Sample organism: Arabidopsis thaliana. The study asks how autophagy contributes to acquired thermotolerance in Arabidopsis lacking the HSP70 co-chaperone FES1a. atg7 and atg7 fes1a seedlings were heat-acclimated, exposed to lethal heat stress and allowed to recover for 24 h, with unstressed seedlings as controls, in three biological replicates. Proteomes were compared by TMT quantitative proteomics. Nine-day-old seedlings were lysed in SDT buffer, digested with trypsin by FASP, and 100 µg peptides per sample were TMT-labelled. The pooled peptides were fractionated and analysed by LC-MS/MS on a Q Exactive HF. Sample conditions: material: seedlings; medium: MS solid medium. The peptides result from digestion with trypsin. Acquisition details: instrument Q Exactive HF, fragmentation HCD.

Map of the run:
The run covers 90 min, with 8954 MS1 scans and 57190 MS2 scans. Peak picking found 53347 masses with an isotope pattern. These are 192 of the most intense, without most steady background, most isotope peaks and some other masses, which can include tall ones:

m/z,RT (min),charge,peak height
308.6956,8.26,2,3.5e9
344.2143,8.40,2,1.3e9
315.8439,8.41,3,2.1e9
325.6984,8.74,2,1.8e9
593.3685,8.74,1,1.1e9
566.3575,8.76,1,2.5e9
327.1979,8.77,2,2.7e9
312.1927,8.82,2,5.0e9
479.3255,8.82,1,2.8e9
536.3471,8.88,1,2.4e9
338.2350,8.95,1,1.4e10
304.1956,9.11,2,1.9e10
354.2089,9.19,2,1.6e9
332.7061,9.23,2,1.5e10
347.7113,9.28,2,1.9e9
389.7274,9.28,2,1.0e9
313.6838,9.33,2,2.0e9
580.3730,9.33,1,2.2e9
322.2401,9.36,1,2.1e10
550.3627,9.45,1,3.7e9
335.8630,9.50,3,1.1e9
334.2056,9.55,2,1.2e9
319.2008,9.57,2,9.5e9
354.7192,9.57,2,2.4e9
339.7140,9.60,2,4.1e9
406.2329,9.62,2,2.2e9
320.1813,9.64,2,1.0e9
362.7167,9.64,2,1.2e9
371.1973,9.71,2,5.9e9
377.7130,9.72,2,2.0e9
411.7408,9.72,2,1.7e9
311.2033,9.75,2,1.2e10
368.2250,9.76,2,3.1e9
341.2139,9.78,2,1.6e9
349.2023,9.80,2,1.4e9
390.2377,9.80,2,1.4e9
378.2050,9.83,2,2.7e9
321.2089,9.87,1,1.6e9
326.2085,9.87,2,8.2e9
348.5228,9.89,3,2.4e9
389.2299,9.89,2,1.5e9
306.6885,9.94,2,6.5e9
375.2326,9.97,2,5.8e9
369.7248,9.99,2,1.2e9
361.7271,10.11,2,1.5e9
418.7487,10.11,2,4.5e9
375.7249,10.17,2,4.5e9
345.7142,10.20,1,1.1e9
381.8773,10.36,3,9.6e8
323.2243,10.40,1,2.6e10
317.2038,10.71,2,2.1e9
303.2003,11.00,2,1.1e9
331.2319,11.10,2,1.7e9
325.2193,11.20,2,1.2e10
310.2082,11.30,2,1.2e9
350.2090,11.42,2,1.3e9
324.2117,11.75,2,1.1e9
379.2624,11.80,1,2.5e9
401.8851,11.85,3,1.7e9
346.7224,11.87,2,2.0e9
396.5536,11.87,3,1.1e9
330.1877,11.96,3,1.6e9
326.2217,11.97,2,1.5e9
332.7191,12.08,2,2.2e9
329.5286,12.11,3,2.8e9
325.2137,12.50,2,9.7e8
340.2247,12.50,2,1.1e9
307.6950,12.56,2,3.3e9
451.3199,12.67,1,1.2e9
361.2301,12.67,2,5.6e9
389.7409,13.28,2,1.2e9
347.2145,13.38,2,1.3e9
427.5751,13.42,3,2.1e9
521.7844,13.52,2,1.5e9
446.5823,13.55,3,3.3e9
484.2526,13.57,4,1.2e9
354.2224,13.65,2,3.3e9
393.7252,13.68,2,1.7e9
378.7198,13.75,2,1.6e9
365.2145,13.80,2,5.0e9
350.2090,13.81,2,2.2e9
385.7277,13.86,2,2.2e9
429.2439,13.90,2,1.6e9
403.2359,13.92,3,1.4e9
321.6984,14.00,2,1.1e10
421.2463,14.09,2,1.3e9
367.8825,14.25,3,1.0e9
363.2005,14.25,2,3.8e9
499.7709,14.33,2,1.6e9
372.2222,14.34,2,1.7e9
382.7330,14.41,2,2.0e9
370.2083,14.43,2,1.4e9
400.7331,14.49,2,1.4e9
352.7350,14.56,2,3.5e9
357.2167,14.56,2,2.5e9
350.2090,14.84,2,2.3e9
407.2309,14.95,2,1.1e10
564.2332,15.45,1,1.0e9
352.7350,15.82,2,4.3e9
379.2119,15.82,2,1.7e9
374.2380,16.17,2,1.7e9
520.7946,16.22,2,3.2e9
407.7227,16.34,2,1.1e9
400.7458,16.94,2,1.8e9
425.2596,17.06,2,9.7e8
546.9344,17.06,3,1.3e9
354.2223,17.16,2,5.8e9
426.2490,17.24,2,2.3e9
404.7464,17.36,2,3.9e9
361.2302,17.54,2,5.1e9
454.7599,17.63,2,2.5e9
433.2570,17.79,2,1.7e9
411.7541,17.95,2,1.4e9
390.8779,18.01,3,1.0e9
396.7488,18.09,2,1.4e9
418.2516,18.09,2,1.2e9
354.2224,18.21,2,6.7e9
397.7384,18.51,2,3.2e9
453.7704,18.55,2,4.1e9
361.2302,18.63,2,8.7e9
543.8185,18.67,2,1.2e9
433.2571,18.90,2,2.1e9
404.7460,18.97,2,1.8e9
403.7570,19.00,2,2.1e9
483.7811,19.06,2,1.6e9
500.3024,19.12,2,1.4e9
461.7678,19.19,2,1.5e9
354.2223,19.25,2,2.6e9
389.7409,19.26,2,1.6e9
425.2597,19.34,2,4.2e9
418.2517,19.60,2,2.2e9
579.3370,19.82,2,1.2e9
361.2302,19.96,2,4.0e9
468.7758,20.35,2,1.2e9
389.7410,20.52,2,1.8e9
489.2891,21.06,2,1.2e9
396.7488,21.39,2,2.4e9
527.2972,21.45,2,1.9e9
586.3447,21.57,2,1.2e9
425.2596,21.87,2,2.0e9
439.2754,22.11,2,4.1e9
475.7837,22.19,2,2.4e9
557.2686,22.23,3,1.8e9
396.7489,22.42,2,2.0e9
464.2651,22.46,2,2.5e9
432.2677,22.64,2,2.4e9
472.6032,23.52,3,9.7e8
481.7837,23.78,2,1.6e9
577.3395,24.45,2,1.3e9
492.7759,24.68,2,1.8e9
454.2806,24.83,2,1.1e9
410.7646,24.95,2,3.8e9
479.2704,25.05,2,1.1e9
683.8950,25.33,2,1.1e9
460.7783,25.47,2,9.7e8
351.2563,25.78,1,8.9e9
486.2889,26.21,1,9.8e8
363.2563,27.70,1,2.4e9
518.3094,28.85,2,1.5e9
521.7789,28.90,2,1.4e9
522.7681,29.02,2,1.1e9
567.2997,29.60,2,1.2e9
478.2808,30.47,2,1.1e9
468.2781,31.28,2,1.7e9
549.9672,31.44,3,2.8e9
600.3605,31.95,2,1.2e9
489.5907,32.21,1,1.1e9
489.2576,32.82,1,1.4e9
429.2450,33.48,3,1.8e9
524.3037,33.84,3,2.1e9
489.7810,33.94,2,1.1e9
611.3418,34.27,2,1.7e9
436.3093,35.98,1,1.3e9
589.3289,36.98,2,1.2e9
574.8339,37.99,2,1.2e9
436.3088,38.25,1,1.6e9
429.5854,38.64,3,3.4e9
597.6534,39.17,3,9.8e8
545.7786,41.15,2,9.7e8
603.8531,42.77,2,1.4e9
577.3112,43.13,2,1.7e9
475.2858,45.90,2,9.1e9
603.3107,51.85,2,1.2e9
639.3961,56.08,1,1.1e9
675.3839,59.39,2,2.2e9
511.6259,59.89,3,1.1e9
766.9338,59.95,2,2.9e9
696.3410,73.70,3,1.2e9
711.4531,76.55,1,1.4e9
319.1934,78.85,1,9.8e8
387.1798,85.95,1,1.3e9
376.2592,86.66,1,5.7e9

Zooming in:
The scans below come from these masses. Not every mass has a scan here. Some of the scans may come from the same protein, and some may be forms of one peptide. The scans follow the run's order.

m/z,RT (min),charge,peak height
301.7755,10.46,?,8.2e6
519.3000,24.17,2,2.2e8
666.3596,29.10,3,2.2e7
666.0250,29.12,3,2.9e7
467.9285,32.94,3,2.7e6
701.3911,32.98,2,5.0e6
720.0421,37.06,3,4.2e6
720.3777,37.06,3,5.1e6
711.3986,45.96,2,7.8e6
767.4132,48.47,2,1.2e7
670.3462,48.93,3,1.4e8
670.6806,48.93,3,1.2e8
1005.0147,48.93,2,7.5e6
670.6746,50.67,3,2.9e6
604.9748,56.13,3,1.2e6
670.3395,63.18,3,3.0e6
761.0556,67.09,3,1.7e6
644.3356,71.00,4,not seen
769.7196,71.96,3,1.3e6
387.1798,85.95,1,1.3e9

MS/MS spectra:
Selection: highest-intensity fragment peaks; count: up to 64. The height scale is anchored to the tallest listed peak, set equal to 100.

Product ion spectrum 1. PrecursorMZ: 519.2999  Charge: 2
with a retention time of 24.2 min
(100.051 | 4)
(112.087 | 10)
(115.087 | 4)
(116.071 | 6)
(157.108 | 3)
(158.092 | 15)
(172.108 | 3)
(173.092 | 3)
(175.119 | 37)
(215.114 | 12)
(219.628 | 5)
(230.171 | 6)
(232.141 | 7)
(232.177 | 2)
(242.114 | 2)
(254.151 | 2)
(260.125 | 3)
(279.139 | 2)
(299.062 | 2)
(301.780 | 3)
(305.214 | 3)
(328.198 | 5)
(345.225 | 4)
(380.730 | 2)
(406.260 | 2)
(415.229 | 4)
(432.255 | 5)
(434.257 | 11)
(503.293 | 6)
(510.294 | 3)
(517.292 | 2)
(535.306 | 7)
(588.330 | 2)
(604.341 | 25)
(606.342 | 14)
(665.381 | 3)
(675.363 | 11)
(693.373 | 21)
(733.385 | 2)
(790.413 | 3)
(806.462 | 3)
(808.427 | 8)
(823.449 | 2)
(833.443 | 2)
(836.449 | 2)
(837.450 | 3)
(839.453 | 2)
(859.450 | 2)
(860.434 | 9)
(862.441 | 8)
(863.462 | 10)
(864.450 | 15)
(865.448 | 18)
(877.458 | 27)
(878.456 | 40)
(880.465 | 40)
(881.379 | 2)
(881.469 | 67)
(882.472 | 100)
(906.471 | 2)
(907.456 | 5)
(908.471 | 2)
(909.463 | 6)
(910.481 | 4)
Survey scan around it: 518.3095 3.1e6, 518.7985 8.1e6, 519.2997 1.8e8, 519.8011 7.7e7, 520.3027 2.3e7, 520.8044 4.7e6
Likeliest peptide: [TMTpro]-ETASLGR - 0.99
Peaks accounted for:
175.119 → y1 +R
232.141 → y2 +G
345.225 → y3 +L
432.255 → y4 +S
503.293 → y5 +A
604.341 → y6 +T
434.257 → b1 +[TMTpro]-E
535.306 → b2 +T
606.342 → b3 +A
693.373 → b4 +S
806.462 → b5 +L
157.108 → y1-H2O
158.092 → y1-NH3
215.114 → y2-NH3
328.198 → y3-NH3
415.229 → y4-NH3
517.292 → b2-H2O
588.330 → b3-H2O
675.363 → b4-H2O
406.260 → a1
665.381 → a4
510.294 → prec-H2O 2+
242.114 → TAS-H2O internal
260.125 → TAS internal
112.087 → R-NH3 immonium
305.214 → whole tag

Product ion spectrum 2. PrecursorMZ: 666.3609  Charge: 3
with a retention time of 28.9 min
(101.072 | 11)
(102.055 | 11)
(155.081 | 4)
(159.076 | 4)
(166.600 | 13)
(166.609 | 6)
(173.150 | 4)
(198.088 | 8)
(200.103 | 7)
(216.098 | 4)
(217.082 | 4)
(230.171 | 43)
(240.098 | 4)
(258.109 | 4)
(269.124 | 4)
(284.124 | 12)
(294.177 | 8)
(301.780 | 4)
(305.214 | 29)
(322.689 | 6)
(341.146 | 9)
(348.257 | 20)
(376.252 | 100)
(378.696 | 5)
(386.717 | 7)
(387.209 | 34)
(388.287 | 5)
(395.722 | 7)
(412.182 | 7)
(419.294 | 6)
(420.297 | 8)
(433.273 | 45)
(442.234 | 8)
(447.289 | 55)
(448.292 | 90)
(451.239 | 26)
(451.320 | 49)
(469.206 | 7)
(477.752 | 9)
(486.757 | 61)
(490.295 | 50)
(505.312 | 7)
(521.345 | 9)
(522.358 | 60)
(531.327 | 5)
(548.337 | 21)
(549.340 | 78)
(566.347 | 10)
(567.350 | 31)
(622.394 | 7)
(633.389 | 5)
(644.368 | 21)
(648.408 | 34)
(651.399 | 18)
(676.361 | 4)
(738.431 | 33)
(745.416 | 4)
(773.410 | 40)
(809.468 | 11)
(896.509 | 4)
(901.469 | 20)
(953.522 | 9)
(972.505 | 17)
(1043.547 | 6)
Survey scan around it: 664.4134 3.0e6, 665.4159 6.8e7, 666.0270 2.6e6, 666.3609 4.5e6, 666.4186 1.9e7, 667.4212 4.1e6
Likeliest peptide: [TMTpro]-QGPGEQAAGSASEAK[TMTpro] selected as M+1 - 0.99
Peaks accounted for:
451.320 → y1 +K[TMTpro]
522.358 → y2 +A
651.399 → y3 +E
738.431 → y4 +S
809.468 → y5 +A
896.509 → y6 +S
953.522 → y7 +G
433.273 → b1 +[TMTpro]-Q
490.295 → b2 +G
644.368 → b4 +PG
773.410 → b5 +E
901.469 → b6 +Q
972.505 → b7 +A
1043.547 → b8 +A
633.389 → y3-H2O
745.416 → a5
198.088 → AGS-H2O internal
200.103 → AAG internal
216.098 → AGS internal
284.124 → PGE internal
341.146 → GPGE internal
412.182 → PGEQ internal
101.072 → Q immonium
102.055 → E immonium
305.214 → whole tag

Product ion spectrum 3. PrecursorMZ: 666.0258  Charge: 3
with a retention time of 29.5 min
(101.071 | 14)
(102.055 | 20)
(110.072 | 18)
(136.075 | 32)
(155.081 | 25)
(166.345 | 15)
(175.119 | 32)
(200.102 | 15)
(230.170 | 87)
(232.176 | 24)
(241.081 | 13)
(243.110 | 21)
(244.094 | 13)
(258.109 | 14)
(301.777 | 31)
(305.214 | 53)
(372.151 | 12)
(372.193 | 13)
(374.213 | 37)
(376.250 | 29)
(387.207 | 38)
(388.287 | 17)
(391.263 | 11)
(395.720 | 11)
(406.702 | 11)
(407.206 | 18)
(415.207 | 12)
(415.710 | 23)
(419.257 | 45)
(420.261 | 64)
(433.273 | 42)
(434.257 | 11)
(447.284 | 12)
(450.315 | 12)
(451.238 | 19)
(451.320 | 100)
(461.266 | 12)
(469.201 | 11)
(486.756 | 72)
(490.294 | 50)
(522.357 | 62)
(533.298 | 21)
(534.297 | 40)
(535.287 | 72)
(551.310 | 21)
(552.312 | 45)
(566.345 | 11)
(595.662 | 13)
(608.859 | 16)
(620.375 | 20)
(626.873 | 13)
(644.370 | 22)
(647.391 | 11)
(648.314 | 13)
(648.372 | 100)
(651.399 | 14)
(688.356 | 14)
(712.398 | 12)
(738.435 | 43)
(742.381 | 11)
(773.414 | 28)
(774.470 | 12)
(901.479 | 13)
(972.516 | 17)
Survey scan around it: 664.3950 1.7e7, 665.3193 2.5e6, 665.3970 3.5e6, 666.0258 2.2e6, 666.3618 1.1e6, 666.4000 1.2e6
Likeliest peptide: [TMTpro]-QGPGEQAAGSASEAK[TMTpro] - 0.99
Peaks accounted for:
451.320 → y1 +K[TMTpro]
522.357 → y2 +A
651.399 → y3 +E
738.435 → y4 +S
433.273 → b1 +[TMTpro]-Q
490.294 → b2 +G
644.370 → b4 +PG
773.414 → b5 +E
901.479 → b6 +Q
972.516 → b7 +A
200.102 → AAG internal
101.071 → Q immonium
102.055 → E immonium
305.214 → whole tag

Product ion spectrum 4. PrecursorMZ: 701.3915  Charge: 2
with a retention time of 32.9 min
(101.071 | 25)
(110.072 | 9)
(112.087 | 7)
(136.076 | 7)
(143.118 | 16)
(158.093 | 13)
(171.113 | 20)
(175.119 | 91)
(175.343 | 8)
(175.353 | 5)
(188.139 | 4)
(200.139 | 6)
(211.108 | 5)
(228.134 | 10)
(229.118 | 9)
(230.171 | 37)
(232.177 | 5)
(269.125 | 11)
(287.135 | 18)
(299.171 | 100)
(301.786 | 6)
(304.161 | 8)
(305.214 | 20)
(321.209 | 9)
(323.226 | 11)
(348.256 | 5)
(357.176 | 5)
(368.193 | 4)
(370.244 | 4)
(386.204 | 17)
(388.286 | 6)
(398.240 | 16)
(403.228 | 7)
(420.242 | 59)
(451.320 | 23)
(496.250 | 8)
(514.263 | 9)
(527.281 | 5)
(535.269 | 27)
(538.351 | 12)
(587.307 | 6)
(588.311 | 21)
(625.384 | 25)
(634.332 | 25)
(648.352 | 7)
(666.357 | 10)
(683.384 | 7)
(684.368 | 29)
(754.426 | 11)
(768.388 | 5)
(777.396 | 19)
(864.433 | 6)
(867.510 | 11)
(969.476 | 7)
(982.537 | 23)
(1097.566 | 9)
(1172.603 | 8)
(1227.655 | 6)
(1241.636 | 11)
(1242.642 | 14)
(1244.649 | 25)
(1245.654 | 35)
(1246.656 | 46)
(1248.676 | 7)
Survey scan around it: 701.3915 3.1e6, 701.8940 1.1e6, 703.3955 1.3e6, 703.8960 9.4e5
Likeliest peptide: [TMTpro]-N[Deamidated]DIESSK[TMTpro] - 0.95
Peaks accounted for:
451.320 → y1 +K[TMTpro]
538.351 → y2 +S
625.384 → y3 +S
754.426 → y4 +E
867.510 → y5 +I
982.537 → y6 +D
420.242 → b1 +[TMTpro]-N[Deamidated]
535.269 → b2 +D
648.352 → b3 +I
777.396 → b4 +E
864.433 → b5 +S
305.214 → whole tag

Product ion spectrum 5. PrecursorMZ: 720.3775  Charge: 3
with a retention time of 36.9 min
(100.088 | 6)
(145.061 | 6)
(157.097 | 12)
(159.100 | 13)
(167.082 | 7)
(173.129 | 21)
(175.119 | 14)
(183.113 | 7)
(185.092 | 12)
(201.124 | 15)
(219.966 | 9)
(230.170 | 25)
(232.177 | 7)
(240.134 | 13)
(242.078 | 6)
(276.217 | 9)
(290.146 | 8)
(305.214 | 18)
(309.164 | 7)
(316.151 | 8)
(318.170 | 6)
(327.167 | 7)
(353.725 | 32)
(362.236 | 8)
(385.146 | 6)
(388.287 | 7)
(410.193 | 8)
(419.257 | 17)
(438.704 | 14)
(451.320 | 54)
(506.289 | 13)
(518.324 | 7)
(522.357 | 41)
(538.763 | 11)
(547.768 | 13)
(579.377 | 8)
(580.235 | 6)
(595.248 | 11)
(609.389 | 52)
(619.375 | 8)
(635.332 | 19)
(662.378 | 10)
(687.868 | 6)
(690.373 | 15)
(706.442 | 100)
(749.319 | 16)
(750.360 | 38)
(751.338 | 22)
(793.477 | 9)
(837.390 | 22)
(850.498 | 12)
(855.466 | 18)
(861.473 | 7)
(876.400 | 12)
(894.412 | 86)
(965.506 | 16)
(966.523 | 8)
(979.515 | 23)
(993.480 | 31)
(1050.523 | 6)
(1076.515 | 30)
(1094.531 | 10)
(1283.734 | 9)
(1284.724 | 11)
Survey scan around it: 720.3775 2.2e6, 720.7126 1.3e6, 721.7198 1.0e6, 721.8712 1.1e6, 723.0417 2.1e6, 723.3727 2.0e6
Likeliest peptide: [TMTpro]-NSEDSGVTVDGSPSAK[TMTpro] selected as M+1 - 0.99
Peaks accounted for:
451.320 → y1 +K[TMTpro]
522.357 → y2 +A
609.389 → y3 +S
706.442 → y4 +P
353.725 → y4 2+
793.477 → y5 +S
850.498 → y6 +G
419.257 → b1 +[TMTpro]-N
506.289 → b2 +S
635.332 → b3 +E
750.360 → b4 +D
837.390 → b5 +S
894.412 → b6 +G
993.480 → b7 +V
1094.531 → b8 +T
876.400 → b6-H2O
1076.515 → b8-H2O
145.061 → SG internal
157.097 → GV internal
167.082 → SP-H2O internal
173.129 → VT-CO internal
183.113 → VT-H2O internal
185.092 → SP internal
201.124 → VT internal
316.151 → TVD internal
305.214 → whole tag

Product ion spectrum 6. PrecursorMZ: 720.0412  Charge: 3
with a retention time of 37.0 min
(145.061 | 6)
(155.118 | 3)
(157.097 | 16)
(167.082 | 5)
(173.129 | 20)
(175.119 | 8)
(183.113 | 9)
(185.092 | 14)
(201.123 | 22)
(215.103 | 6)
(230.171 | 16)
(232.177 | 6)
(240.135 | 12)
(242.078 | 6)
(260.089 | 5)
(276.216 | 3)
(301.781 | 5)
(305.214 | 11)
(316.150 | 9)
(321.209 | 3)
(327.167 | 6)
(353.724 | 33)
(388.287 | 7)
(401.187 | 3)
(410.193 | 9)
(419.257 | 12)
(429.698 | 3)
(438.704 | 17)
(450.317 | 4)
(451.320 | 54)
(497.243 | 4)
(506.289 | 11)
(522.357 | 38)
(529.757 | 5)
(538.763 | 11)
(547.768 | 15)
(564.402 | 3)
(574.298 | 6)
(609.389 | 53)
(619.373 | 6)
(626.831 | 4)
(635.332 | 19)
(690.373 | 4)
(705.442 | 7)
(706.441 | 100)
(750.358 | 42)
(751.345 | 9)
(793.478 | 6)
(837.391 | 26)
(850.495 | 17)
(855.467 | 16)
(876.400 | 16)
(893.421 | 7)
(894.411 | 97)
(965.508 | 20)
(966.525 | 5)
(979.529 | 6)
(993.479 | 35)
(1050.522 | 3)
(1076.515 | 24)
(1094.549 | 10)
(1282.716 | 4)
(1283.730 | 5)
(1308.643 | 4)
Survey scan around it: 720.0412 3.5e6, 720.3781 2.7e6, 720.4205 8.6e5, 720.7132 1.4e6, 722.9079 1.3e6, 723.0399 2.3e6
Likeliest peptide: [TMTpro]-NSEDSGVTVDGSPSAK[TMTpro] - 0.99
Peaks accounted for:
451.320 → y1 +K[TMTpro]
522.357 → y2 +A
609.389 → y3 +S
706.441 → y4 +P
353.724 → y4 2+
793.478 → y5 +S
850.495 → y6 +G
419.257 → b1 +[TMTpro]-N
506.289 → b2 +S
635.332 → b3 +E
750.358 → b4 +D
837.391 → b5 +S
894.411 → b6 +G
993.479 → b7 +V
876.400 → b6-H2O
1076.515 → b8-H2O
145.061 → SG internal
157.097 → GV internal
167.082 → SP-H2O internal
173.129 → VT-CO internal
183.113 → VT-H2O internal
185.092 → SP internal
201.123 → VT internal
215.103 → VD internal
242.078 → DSG-H2O internal
260.089 → DSG internal
316.150 → TVD internal
305.214 → whole tag

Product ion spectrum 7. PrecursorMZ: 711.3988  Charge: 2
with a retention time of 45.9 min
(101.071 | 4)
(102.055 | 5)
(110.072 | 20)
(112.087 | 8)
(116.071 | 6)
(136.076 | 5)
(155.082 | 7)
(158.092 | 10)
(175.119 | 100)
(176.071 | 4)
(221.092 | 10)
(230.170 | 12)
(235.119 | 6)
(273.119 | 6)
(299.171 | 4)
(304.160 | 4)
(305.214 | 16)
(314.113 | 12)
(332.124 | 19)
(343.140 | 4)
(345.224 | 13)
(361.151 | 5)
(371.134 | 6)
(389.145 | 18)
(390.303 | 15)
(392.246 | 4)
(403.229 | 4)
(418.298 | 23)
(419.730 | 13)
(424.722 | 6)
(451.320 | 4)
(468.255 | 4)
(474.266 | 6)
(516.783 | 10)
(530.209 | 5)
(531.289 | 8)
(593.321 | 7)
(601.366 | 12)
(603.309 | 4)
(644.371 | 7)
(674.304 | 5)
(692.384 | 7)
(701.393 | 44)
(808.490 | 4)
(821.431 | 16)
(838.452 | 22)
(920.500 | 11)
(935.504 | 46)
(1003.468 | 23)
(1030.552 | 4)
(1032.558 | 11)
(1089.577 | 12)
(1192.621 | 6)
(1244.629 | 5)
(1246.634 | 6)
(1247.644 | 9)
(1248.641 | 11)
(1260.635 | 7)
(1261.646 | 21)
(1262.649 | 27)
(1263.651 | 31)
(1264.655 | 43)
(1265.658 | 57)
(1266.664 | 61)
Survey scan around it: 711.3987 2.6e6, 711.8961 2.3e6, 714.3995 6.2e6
Likeliest peptide: [TMTpro]-SSNVEVIVDR - 0.99
Peaks accounted for:
175.119 → y1 +R
601.366 → y5
1030.552 → y9
392.246 → b1 +[TMTpro]-S
593.321 → b3 +SN
692.384 → b4 +V
821.431 → b5 +E
920.500 → b6 +V
158.092 → y1-NH3
273.119 → y2-NH3
102.055 → E immonium
112.087 → R-NH3 immonium
305.214 → whole tag

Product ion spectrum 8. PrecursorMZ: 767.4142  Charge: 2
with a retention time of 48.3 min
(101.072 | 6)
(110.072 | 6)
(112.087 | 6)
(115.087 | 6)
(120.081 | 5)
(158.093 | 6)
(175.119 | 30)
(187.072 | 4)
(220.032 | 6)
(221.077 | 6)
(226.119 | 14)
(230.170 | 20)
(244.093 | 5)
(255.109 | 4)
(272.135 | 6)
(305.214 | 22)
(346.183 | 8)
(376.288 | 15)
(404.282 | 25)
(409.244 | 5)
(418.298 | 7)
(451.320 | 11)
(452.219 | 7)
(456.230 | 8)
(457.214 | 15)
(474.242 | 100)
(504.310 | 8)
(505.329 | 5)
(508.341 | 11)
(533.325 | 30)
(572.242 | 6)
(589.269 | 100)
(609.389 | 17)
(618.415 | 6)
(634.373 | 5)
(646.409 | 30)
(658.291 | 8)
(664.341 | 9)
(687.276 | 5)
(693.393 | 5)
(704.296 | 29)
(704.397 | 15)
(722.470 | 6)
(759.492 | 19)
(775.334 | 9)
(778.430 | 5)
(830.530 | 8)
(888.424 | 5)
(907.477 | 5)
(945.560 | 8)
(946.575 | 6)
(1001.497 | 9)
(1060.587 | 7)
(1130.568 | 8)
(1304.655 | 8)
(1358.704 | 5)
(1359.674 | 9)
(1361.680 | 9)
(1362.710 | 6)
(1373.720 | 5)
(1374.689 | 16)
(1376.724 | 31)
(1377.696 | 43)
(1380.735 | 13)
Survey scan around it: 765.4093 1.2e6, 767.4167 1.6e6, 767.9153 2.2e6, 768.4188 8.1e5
Likeliest peptide: [TMTpro]-LDLSHNNFGGR - 0.30
Peaks accounted for:
175.119 → y1 +R
1001.497 → y9
418.298 → b1 +[TMTpro]-L
533.325 → b2 +D
646.409 → b3 +L
158.093 → y1-NH3
272.135 → y3-NH3
505.329 → a2
618.415 → a3
110.072 → H immonium
112.087 → R-NH3 immonium
120.081 → F immonium
305.214 → whole tag

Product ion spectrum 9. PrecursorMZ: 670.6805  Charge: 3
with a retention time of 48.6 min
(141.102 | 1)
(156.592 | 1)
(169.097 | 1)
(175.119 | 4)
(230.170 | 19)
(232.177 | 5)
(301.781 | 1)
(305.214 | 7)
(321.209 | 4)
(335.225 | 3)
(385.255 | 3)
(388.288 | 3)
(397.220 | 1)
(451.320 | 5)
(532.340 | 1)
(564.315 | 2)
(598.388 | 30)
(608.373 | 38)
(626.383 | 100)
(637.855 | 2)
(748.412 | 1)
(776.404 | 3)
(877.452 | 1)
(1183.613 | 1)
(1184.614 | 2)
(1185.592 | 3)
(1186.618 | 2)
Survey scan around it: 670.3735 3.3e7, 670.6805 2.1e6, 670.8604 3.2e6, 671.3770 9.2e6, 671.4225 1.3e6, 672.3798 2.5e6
Likeliest peptide: [TMTpro]-LNTDESPATPGQYGVR selected as M+1 - 0.90
Peaks accounted for:
175.119 → y1 +R
776.404 → y7
532.340 → b2 +[TMTpro]-LN
748.412 → b4 +TD
877.452 → b5 +E
305.214 → whole tag

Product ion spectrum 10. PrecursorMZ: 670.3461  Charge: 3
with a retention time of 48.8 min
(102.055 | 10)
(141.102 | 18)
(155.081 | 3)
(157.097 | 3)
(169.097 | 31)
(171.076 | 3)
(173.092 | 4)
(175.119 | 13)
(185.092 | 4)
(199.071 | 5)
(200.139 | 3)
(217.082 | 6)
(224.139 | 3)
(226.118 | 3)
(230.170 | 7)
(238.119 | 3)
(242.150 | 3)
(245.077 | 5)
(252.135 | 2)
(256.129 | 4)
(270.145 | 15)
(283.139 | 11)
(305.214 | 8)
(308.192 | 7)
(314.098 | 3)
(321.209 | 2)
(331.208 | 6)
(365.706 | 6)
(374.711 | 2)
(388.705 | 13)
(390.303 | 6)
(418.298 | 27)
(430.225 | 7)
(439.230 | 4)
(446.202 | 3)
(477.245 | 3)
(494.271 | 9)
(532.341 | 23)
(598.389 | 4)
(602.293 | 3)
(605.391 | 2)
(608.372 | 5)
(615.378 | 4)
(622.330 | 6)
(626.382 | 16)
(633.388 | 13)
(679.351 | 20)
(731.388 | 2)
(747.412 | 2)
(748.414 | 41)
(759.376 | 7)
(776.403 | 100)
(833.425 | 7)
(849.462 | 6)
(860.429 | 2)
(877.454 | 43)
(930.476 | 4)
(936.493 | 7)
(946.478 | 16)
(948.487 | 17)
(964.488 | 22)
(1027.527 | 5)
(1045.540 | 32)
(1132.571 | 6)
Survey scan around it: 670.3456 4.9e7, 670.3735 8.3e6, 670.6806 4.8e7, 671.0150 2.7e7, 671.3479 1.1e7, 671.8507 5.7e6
Likeliest peptide: [TMTpro]-LNTDESPATPGQYGVR - 0.99
Peaks accounted for:
175.119 → y1 +R
331.208 → y3 +GV
494.271 → y4 +Y
622.330 → y5 +Q
679.351 → y6 +G
776.403 → y7 +P
388.705 → y7 2+
439.230 → y8 2+ +T
948.487 → y9 +A
1045.540 → y10 +P
418.298 → b1 +[TMTpro]-L
532.341 → b2 +N
633.388 → b3 +T
748.414 → b4 +D
877.454 → b5 +E
964.488 → b6 +S
1132.571 → b8 +PA
477.245 → y4-NH3
759.376 → y7-NH3
430.225 → y8-H2O 2+
930.476 → y9-H2O
1027.527 → y10-H2O
615.378 → b3-H2O
731.388 → b4-NH3
860.429 → b5-NH3
946.478 → b6-H2O
390.303 → a1
605.391 → a3
849.462 → a5
936.493 → a6
141.102 → PA-CO internal
155.081 → PG internal
157.097 → GV internal
169.097 → PA internal
173.092 → AT internal
185.092 → SP internal
199.071 → TD-H2O internal
217.082 → TD internal
238.119 → SPA-H2O internal
245.077 → DE internal
252.135 → PAT-H2O internal
256.129 → SPA internal
270.145 → PAT internal
283.139 → PGQ internal
446.202 → PGQY internal
602.293 → PGQYGV internal
102.055 → E immonium
305.214 → whole tag

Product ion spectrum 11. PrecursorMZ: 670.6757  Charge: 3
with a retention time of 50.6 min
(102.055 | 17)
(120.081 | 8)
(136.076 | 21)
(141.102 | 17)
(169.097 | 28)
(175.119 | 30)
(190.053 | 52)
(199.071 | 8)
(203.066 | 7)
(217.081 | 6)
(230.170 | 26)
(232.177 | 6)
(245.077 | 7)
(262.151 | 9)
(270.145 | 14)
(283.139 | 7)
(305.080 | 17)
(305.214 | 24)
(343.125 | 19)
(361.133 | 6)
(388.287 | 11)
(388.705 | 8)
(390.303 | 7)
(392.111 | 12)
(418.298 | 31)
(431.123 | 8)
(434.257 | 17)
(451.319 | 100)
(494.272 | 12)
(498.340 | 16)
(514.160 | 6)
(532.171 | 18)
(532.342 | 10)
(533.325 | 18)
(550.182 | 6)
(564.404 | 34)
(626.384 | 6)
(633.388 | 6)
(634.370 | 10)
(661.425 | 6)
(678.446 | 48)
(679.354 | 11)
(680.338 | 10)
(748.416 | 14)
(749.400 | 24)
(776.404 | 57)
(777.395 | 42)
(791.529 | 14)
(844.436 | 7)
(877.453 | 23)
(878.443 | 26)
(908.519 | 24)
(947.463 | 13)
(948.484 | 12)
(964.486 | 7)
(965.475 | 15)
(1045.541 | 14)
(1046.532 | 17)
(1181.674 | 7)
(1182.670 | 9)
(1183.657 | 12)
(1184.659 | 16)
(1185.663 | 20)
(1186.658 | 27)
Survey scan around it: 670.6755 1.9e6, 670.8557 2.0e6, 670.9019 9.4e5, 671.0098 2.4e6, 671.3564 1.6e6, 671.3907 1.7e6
Against scan 10, this peptide measures about 0.99 Da heavier. Shared peaks include scan 10's b1, y1, y4, y6, y7, y7 2+, y9 and y10. Moved by the same mass: that scan's b2 to 533.325, b3 to 634.370, b4 to 749.400, b5 to 878.443, b6 to 965.475.
Likeliest peptide: [TMTpro]-LN[Deamidated]TDESPATPGQYGVR - 0.95
Peaks accounted for:
175.119 → y1 +R
494.272 → y4 +YGV
679.354 → y6 +GQ
776.404 → y7 +P
388.705 → y7 2+
877.453 → y8 +T
948.484 → y9 +A
1045.541 → y10 +P
418.298 → b1 +[TMTpro]-L
533.325 → b2 +N[Deamidated]
634.370 → b3 +T
749.400 → b4 +D
878.443 → b5 +E
965.475 → b6 +S
947.463 → b6-H2O
390.303 → a1
270.145 → PAT internal
283.139 → PGQ internal
102.055 → E immonium
136.076 → Y immonium
305.214 → whole tag

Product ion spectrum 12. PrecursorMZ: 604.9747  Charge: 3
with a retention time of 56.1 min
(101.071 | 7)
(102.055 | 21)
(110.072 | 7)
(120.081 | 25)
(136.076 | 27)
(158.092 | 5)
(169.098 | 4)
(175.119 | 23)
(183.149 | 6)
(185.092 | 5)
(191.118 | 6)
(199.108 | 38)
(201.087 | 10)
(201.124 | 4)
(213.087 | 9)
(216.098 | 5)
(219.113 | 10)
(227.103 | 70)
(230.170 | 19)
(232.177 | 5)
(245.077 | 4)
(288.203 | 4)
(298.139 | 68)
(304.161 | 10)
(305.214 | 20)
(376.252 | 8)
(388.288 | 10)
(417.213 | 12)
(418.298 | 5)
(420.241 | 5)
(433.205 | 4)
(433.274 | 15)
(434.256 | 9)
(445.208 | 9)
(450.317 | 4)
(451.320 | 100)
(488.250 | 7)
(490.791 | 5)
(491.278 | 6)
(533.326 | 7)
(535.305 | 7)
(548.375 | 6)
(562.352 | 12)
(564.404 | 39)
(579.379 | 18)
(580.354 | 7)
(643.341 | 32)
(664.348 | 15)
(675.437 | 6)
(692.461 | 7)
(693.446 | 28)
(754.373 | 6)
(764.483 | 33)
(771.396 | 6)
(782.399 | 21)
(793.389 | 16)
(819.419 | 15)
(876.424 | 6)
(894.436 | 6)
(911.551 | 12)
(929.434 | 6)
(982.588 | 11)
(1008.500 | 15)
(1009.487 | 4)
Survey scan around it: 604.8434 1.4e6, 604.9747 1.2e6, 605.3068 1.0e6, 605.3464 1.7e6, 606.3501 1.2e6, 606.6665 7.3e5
Likeliest peptide: [TMTpro]-QFSDM[Oxidation]IQPIEER - 0.99
Peaks accounted for:
175.119 → y1 +R
304.161 → y2 +E
433.205 → y3 +E
643.341 → y5 +PI
771.396 → y6 +Q
433.274 → b1 +[TMTpro]-Q
782.399 → b4 +FSD
929.434 → b5 +M[Oxidation]
158.092 → y1-NH3
754.373 → y6-NH3
101.071 → Q immonium
102.055 → E immonium
120.081 → F immonium
305.214 → whole tag

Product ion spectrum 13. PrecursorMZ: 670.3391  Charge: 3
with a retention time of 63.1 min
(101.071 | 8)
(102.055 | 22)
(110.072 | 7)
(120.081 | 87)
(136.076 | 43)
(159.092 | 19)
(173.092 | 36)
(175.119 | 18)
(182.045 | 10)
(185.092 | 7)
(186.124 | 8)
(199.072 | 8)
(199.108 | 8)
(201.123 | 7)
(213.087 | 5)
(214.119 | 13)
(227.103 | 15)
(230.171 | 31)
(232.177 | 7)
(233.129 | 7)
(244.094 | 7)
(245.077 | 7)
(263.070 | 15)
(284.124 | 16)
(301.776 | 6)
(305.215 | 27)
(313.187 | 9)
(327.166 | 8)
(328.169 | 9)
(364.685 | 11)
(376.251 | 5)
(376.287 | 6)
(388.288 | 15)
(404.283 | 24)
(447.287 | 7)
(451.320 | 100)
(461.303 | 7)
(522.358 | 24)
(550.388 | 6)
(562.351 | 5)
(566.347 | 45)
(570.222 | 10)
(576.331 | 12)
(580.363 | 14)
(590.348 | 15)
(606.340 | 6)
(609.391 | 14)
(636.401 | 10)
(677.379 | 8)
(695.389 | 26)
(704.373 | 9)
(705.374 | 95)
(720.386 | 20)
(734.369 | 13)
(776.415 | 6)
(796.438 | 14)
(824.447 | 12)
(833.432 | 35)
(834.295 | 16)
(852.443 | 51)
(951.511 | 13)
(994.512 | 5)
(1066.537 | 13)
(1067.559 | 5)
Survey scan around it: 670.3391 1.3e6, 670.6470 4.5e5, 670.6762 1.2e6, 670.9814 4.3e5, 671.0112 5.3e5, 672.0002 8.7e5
Likeliest peptide: [TMTpro]-VGEDFVDM[Oxidation]TEDK[TMTpro] - 0.99
Peaks accounted for:
451.320 → y1 +K[TMTpro]
566.347 → y2 +D
695.389 → y3 +E
796.438 → y4 +T
404.283 → b1 +[TMTpro]-V
461.303 → b2 +G
590.348 → b3 +E
705.374 → b4 +D
852.443 → b5 +F
951.511 → b6 +V
1066.537 → b7 +D
677.379 → y3-H2O
376.287 → a1
562.351 → a3
824.447 → a5
245.077 → ED internal
263.070 → DM[Oxidation] internal
102.055 → E immonium
120.081 → F immonium
305.215 → whole tag

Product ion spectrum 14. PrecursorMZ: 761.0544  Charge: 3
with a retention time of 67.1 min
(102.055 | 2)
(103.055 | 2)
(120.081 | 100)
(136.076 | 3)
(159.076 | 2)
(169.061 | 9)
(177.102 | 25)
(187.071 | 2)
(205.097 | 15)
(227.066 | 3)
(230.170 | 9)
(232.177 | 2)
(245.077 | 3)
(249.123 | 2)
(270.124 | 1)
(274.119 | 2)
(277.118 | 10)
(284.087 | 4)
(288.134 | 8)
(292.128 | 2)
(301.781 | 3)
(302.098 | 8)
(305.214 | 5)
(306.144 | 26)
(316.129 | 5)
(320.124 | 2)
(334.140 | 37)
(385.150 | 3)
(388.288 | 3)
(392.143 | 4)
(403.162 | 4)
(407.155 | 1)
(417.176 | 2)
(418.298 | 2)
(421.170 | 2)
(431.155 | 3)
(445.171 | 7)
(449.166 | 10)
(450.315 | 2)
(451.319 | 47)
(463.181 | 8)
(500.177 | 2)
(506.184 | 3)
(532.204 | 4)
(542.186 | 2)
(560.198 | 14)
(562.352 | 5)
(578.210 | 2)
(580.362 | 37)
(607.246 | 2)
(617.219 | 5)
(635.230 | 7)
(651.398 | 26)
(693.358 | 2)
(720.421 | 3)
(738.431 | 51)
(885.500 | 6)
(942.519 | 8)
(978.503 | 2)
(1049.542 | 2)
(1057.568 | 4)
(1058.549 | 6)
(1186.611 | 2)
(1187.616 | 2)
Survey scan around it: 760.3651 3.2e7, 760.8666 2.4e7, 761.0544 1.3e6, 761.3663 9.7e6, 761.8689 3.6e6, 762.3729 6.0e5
Likeliest peptide: [TMTpro]-LC[Carbamidomethyl]DVADAYSSDETVK[TMTpro] - 0.90
Peaks accounted for:
451.319 → y1 +K[TMTpro]
418.298 → b1 +[TMTpro]-L
693.358 → b3 +C[Carbamidomethyl]D
978.503 → b6 +VAD
1049.542 → b7 +A
102.055 → E immonium
136.076 → Y immonium
305.214 → whole tag

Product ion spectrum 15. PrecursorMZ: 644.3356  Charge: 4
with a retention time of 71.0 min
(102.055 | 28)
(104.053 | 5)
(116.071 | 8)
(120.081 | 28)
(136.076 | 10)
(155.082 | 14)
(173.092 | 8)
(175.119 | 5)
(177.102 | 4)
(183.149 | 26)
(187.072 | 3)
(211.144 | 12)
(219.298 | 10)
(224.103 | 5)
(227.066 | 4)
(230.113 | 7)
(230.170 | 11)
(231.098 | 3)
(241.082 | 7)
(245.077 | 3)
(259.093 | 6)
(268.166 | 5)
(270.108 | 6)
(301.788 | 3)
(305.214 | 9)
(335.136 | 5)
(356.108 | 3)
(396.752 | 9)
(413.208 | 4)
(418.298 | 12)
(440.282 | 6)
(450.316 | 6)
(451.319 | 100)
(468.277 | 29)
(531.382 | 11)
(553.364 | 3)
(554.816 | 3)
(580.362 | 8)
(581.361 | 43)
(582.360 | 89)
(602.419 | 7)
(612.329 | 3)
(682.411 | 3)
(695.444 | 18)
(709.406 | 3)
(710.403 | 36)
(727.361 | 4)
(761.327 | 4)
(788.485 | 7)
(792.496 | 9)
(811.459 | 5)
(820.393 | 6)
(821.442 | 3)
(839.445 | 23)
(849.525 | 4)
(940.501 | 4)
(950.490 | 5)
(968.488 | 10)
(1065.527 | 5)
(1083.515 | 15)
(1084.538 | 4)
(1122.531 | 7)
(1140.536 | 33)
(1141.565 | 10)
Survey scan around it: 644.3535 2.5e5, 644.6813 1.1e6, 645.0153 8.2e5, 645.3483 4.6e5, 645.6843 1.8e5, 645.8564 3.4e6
Likeliest peptide: [TMTpro]-LIAEGFGEDDDDADSK[TMTpro]LR - 0.90
Peaks accounted for:
175.119 → y1 +R
554.816 → y7 2+
612.329 → y8 2+ +D
727.361 → y10 2+ +DD
820.393 → y12 2+ +GE
418.298 → b1 +[TMTpro]-L
531.382 → b2 +I
602.419 → b3 +A
788.485 → b5 +EG
102.055 → E immonium
120.081 → F immonium
305.214 → whole tag
Likely interfering peptide: [TMTpro]-YLEEEDGPLMK[TMTpro] [z=3] - y1 451.319, b2 581.361, y2 582.360, y3 695.444, b3 710.403, y4 792.496, b4 839.445, b5 968.488, b6 1083.515, b7 1140.536

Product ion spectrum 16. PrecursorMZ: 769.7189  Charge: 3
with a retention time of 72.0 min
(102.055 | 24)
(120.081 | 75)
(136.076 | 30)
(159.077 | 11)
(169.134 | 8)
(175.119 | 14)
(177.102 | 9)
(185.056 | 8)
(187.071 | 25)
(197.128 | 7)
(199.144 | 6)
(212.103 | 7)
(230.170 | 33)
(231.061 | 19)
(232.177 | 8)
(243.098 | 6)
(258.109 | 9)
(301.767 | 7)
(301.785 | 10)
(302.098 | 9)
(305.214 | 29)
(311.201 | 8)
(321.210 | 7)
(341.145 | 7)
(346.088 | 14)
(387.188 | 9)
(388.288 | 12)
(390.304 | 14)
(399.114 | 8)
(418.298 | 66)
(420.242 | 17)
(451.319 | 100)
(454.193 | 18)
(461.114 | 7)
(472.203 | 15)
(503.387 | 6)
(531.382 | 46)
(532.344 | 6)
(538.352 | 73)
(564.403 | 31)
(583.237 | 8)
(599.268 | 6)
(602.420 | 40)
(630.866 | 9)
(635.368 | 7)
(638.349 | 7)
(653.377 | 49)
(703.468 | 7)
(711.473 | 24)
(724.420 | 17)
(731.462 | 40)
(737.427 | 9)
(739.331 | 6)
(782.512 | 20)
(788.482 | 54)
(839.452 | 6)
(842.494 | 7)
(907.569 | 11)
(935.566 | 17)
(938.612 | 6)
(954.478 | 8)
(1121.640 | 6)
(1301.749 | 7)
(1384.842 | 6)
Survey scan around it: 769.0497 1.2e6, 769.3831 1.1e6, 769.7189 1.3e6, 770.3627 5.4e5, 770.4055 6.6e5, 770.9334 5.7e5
Likeliest peptide: [TMTpro]-LIAEGFGEDDDDADSK[TMTpro] selected as M+2 - 0.99
Peaks accounted for:
451.319 → y1 +K[TMTpro]
538.352 → y2 +S
653.377 → y3 +D
724.420 → y4 +A
839.452 → y5 +D
954.478 → y6 +D
418.298 → b1 +[TMTpro]-L
531.382 → b2 +I
602.420 → b3 +A
731.462 → b4 +E
788.482 → b5 +G
635.368 → y3-H2O
390.304 → a1
503.387 → a2
703.468 → a4
159.077 → EG-CO internal
187.071 → EG internal
231.061 → DD internal
258.109 → AEG internal
302.098 → GED internal
346.088 → DDD internal
461.114 → DDDD internal
102.055 → E immonium
120.081 → F immonium
305.214 → whole tag

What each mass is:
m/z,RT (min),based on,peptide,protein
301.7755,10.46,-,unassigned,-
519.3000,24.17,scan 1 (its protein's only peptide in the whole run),[TMTpro]-ETASLGR,ACX4 (rests on one peptide)
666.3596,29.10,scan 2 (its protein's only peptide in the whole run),[TMTpro]-QGPGEQAAGSASEAK[TMTpro] selected as M+1,At2g27730 (rests on one peptide)
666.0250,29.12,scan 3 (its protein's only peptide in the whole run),[TMTpro]-QGPGEQAAGSASEAK[TMTpro],At2g27730 (rests on one peptide)
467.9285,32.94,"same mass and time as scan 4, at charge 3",[TMTpro]-N[Deamidated]DIESSK[TMTpro],At4g02530
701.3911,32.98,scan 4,[TMTpro]-N[Deamidated]DIESSK[TMTpro],At4g02530
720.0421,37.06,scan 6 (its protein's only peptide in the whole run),[TMTpro]-NSEDSGVTVDGSPSAK[TMTpro],FKFBP (rests on one peptide)
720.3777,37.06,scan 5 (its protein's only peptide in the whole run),[TMTpro]-NSEDSGVTVDGSPSAK[TMTpro] selected as M+1,FKFBP (rests on one peptide)
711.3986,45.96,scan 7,[TMTpro]-SSNVEVIVDR,At1g31730
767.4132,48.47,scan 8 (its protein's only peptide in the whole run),[TMTpro]-LDLSHNNFGGR (only a guess),"Receptor like protein (A0A178VCI8), if the peptide is right (rests on one peptide)"
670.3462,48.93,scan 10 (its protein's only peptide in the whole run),[TMTpro]-LNTDESPATPGQYGVR,At1g03680 (rests on one peptide)
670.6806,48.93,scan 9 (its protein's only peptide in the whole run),[TMTpro]-LNTDESPATPGQYGVR selected as M+1,At1g03680 (rests on one peptide)
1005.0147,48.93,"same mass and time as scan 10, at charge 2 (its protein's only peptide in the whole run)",[TMTpro]-LNTDESPATPGQYGVR,At1g03680 (rests on one peptide)
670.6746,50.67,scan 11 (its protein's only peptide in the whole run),[TMTpro]-LN[Deamidated]TDESPATPGQYGVR,At1g03680 (rests on one peptide)
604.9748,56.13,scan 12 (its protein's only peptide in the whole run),[TMTpro]-QFSDM[Oxidation]IQPIEER,COAD (rests on one peptide)
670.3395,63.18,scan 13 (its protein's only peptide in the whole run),[TMTpro]-VGEDFVDM[Oxidation]TEDK[TMTpro],Uncharacterized protein (A0A654FWD7) (rests on one peptide)
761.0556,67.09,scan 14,[TMTpro]-LC[Carbamidomethyl]DVADAYSSDETVK[TMTpro],At1g31730
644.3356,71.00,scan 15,[TMTpro]-LIAEGFGEDDDDADSK[TMTpro]LR,At1g31730
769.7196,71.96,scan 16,[TMTpro]-LIAEGFGEDDDDADSK[TMTpro] selected as M+2,At1g31730
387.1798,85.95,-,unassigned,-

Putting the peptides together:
- Scans 7, 14, 15 and 16: 4 peptides of AP-4 complex subunit epsilon (At1g31730, Q8L7A9). These scans cover residues 392-401, 462-479 and 526-540 of its 938 residues.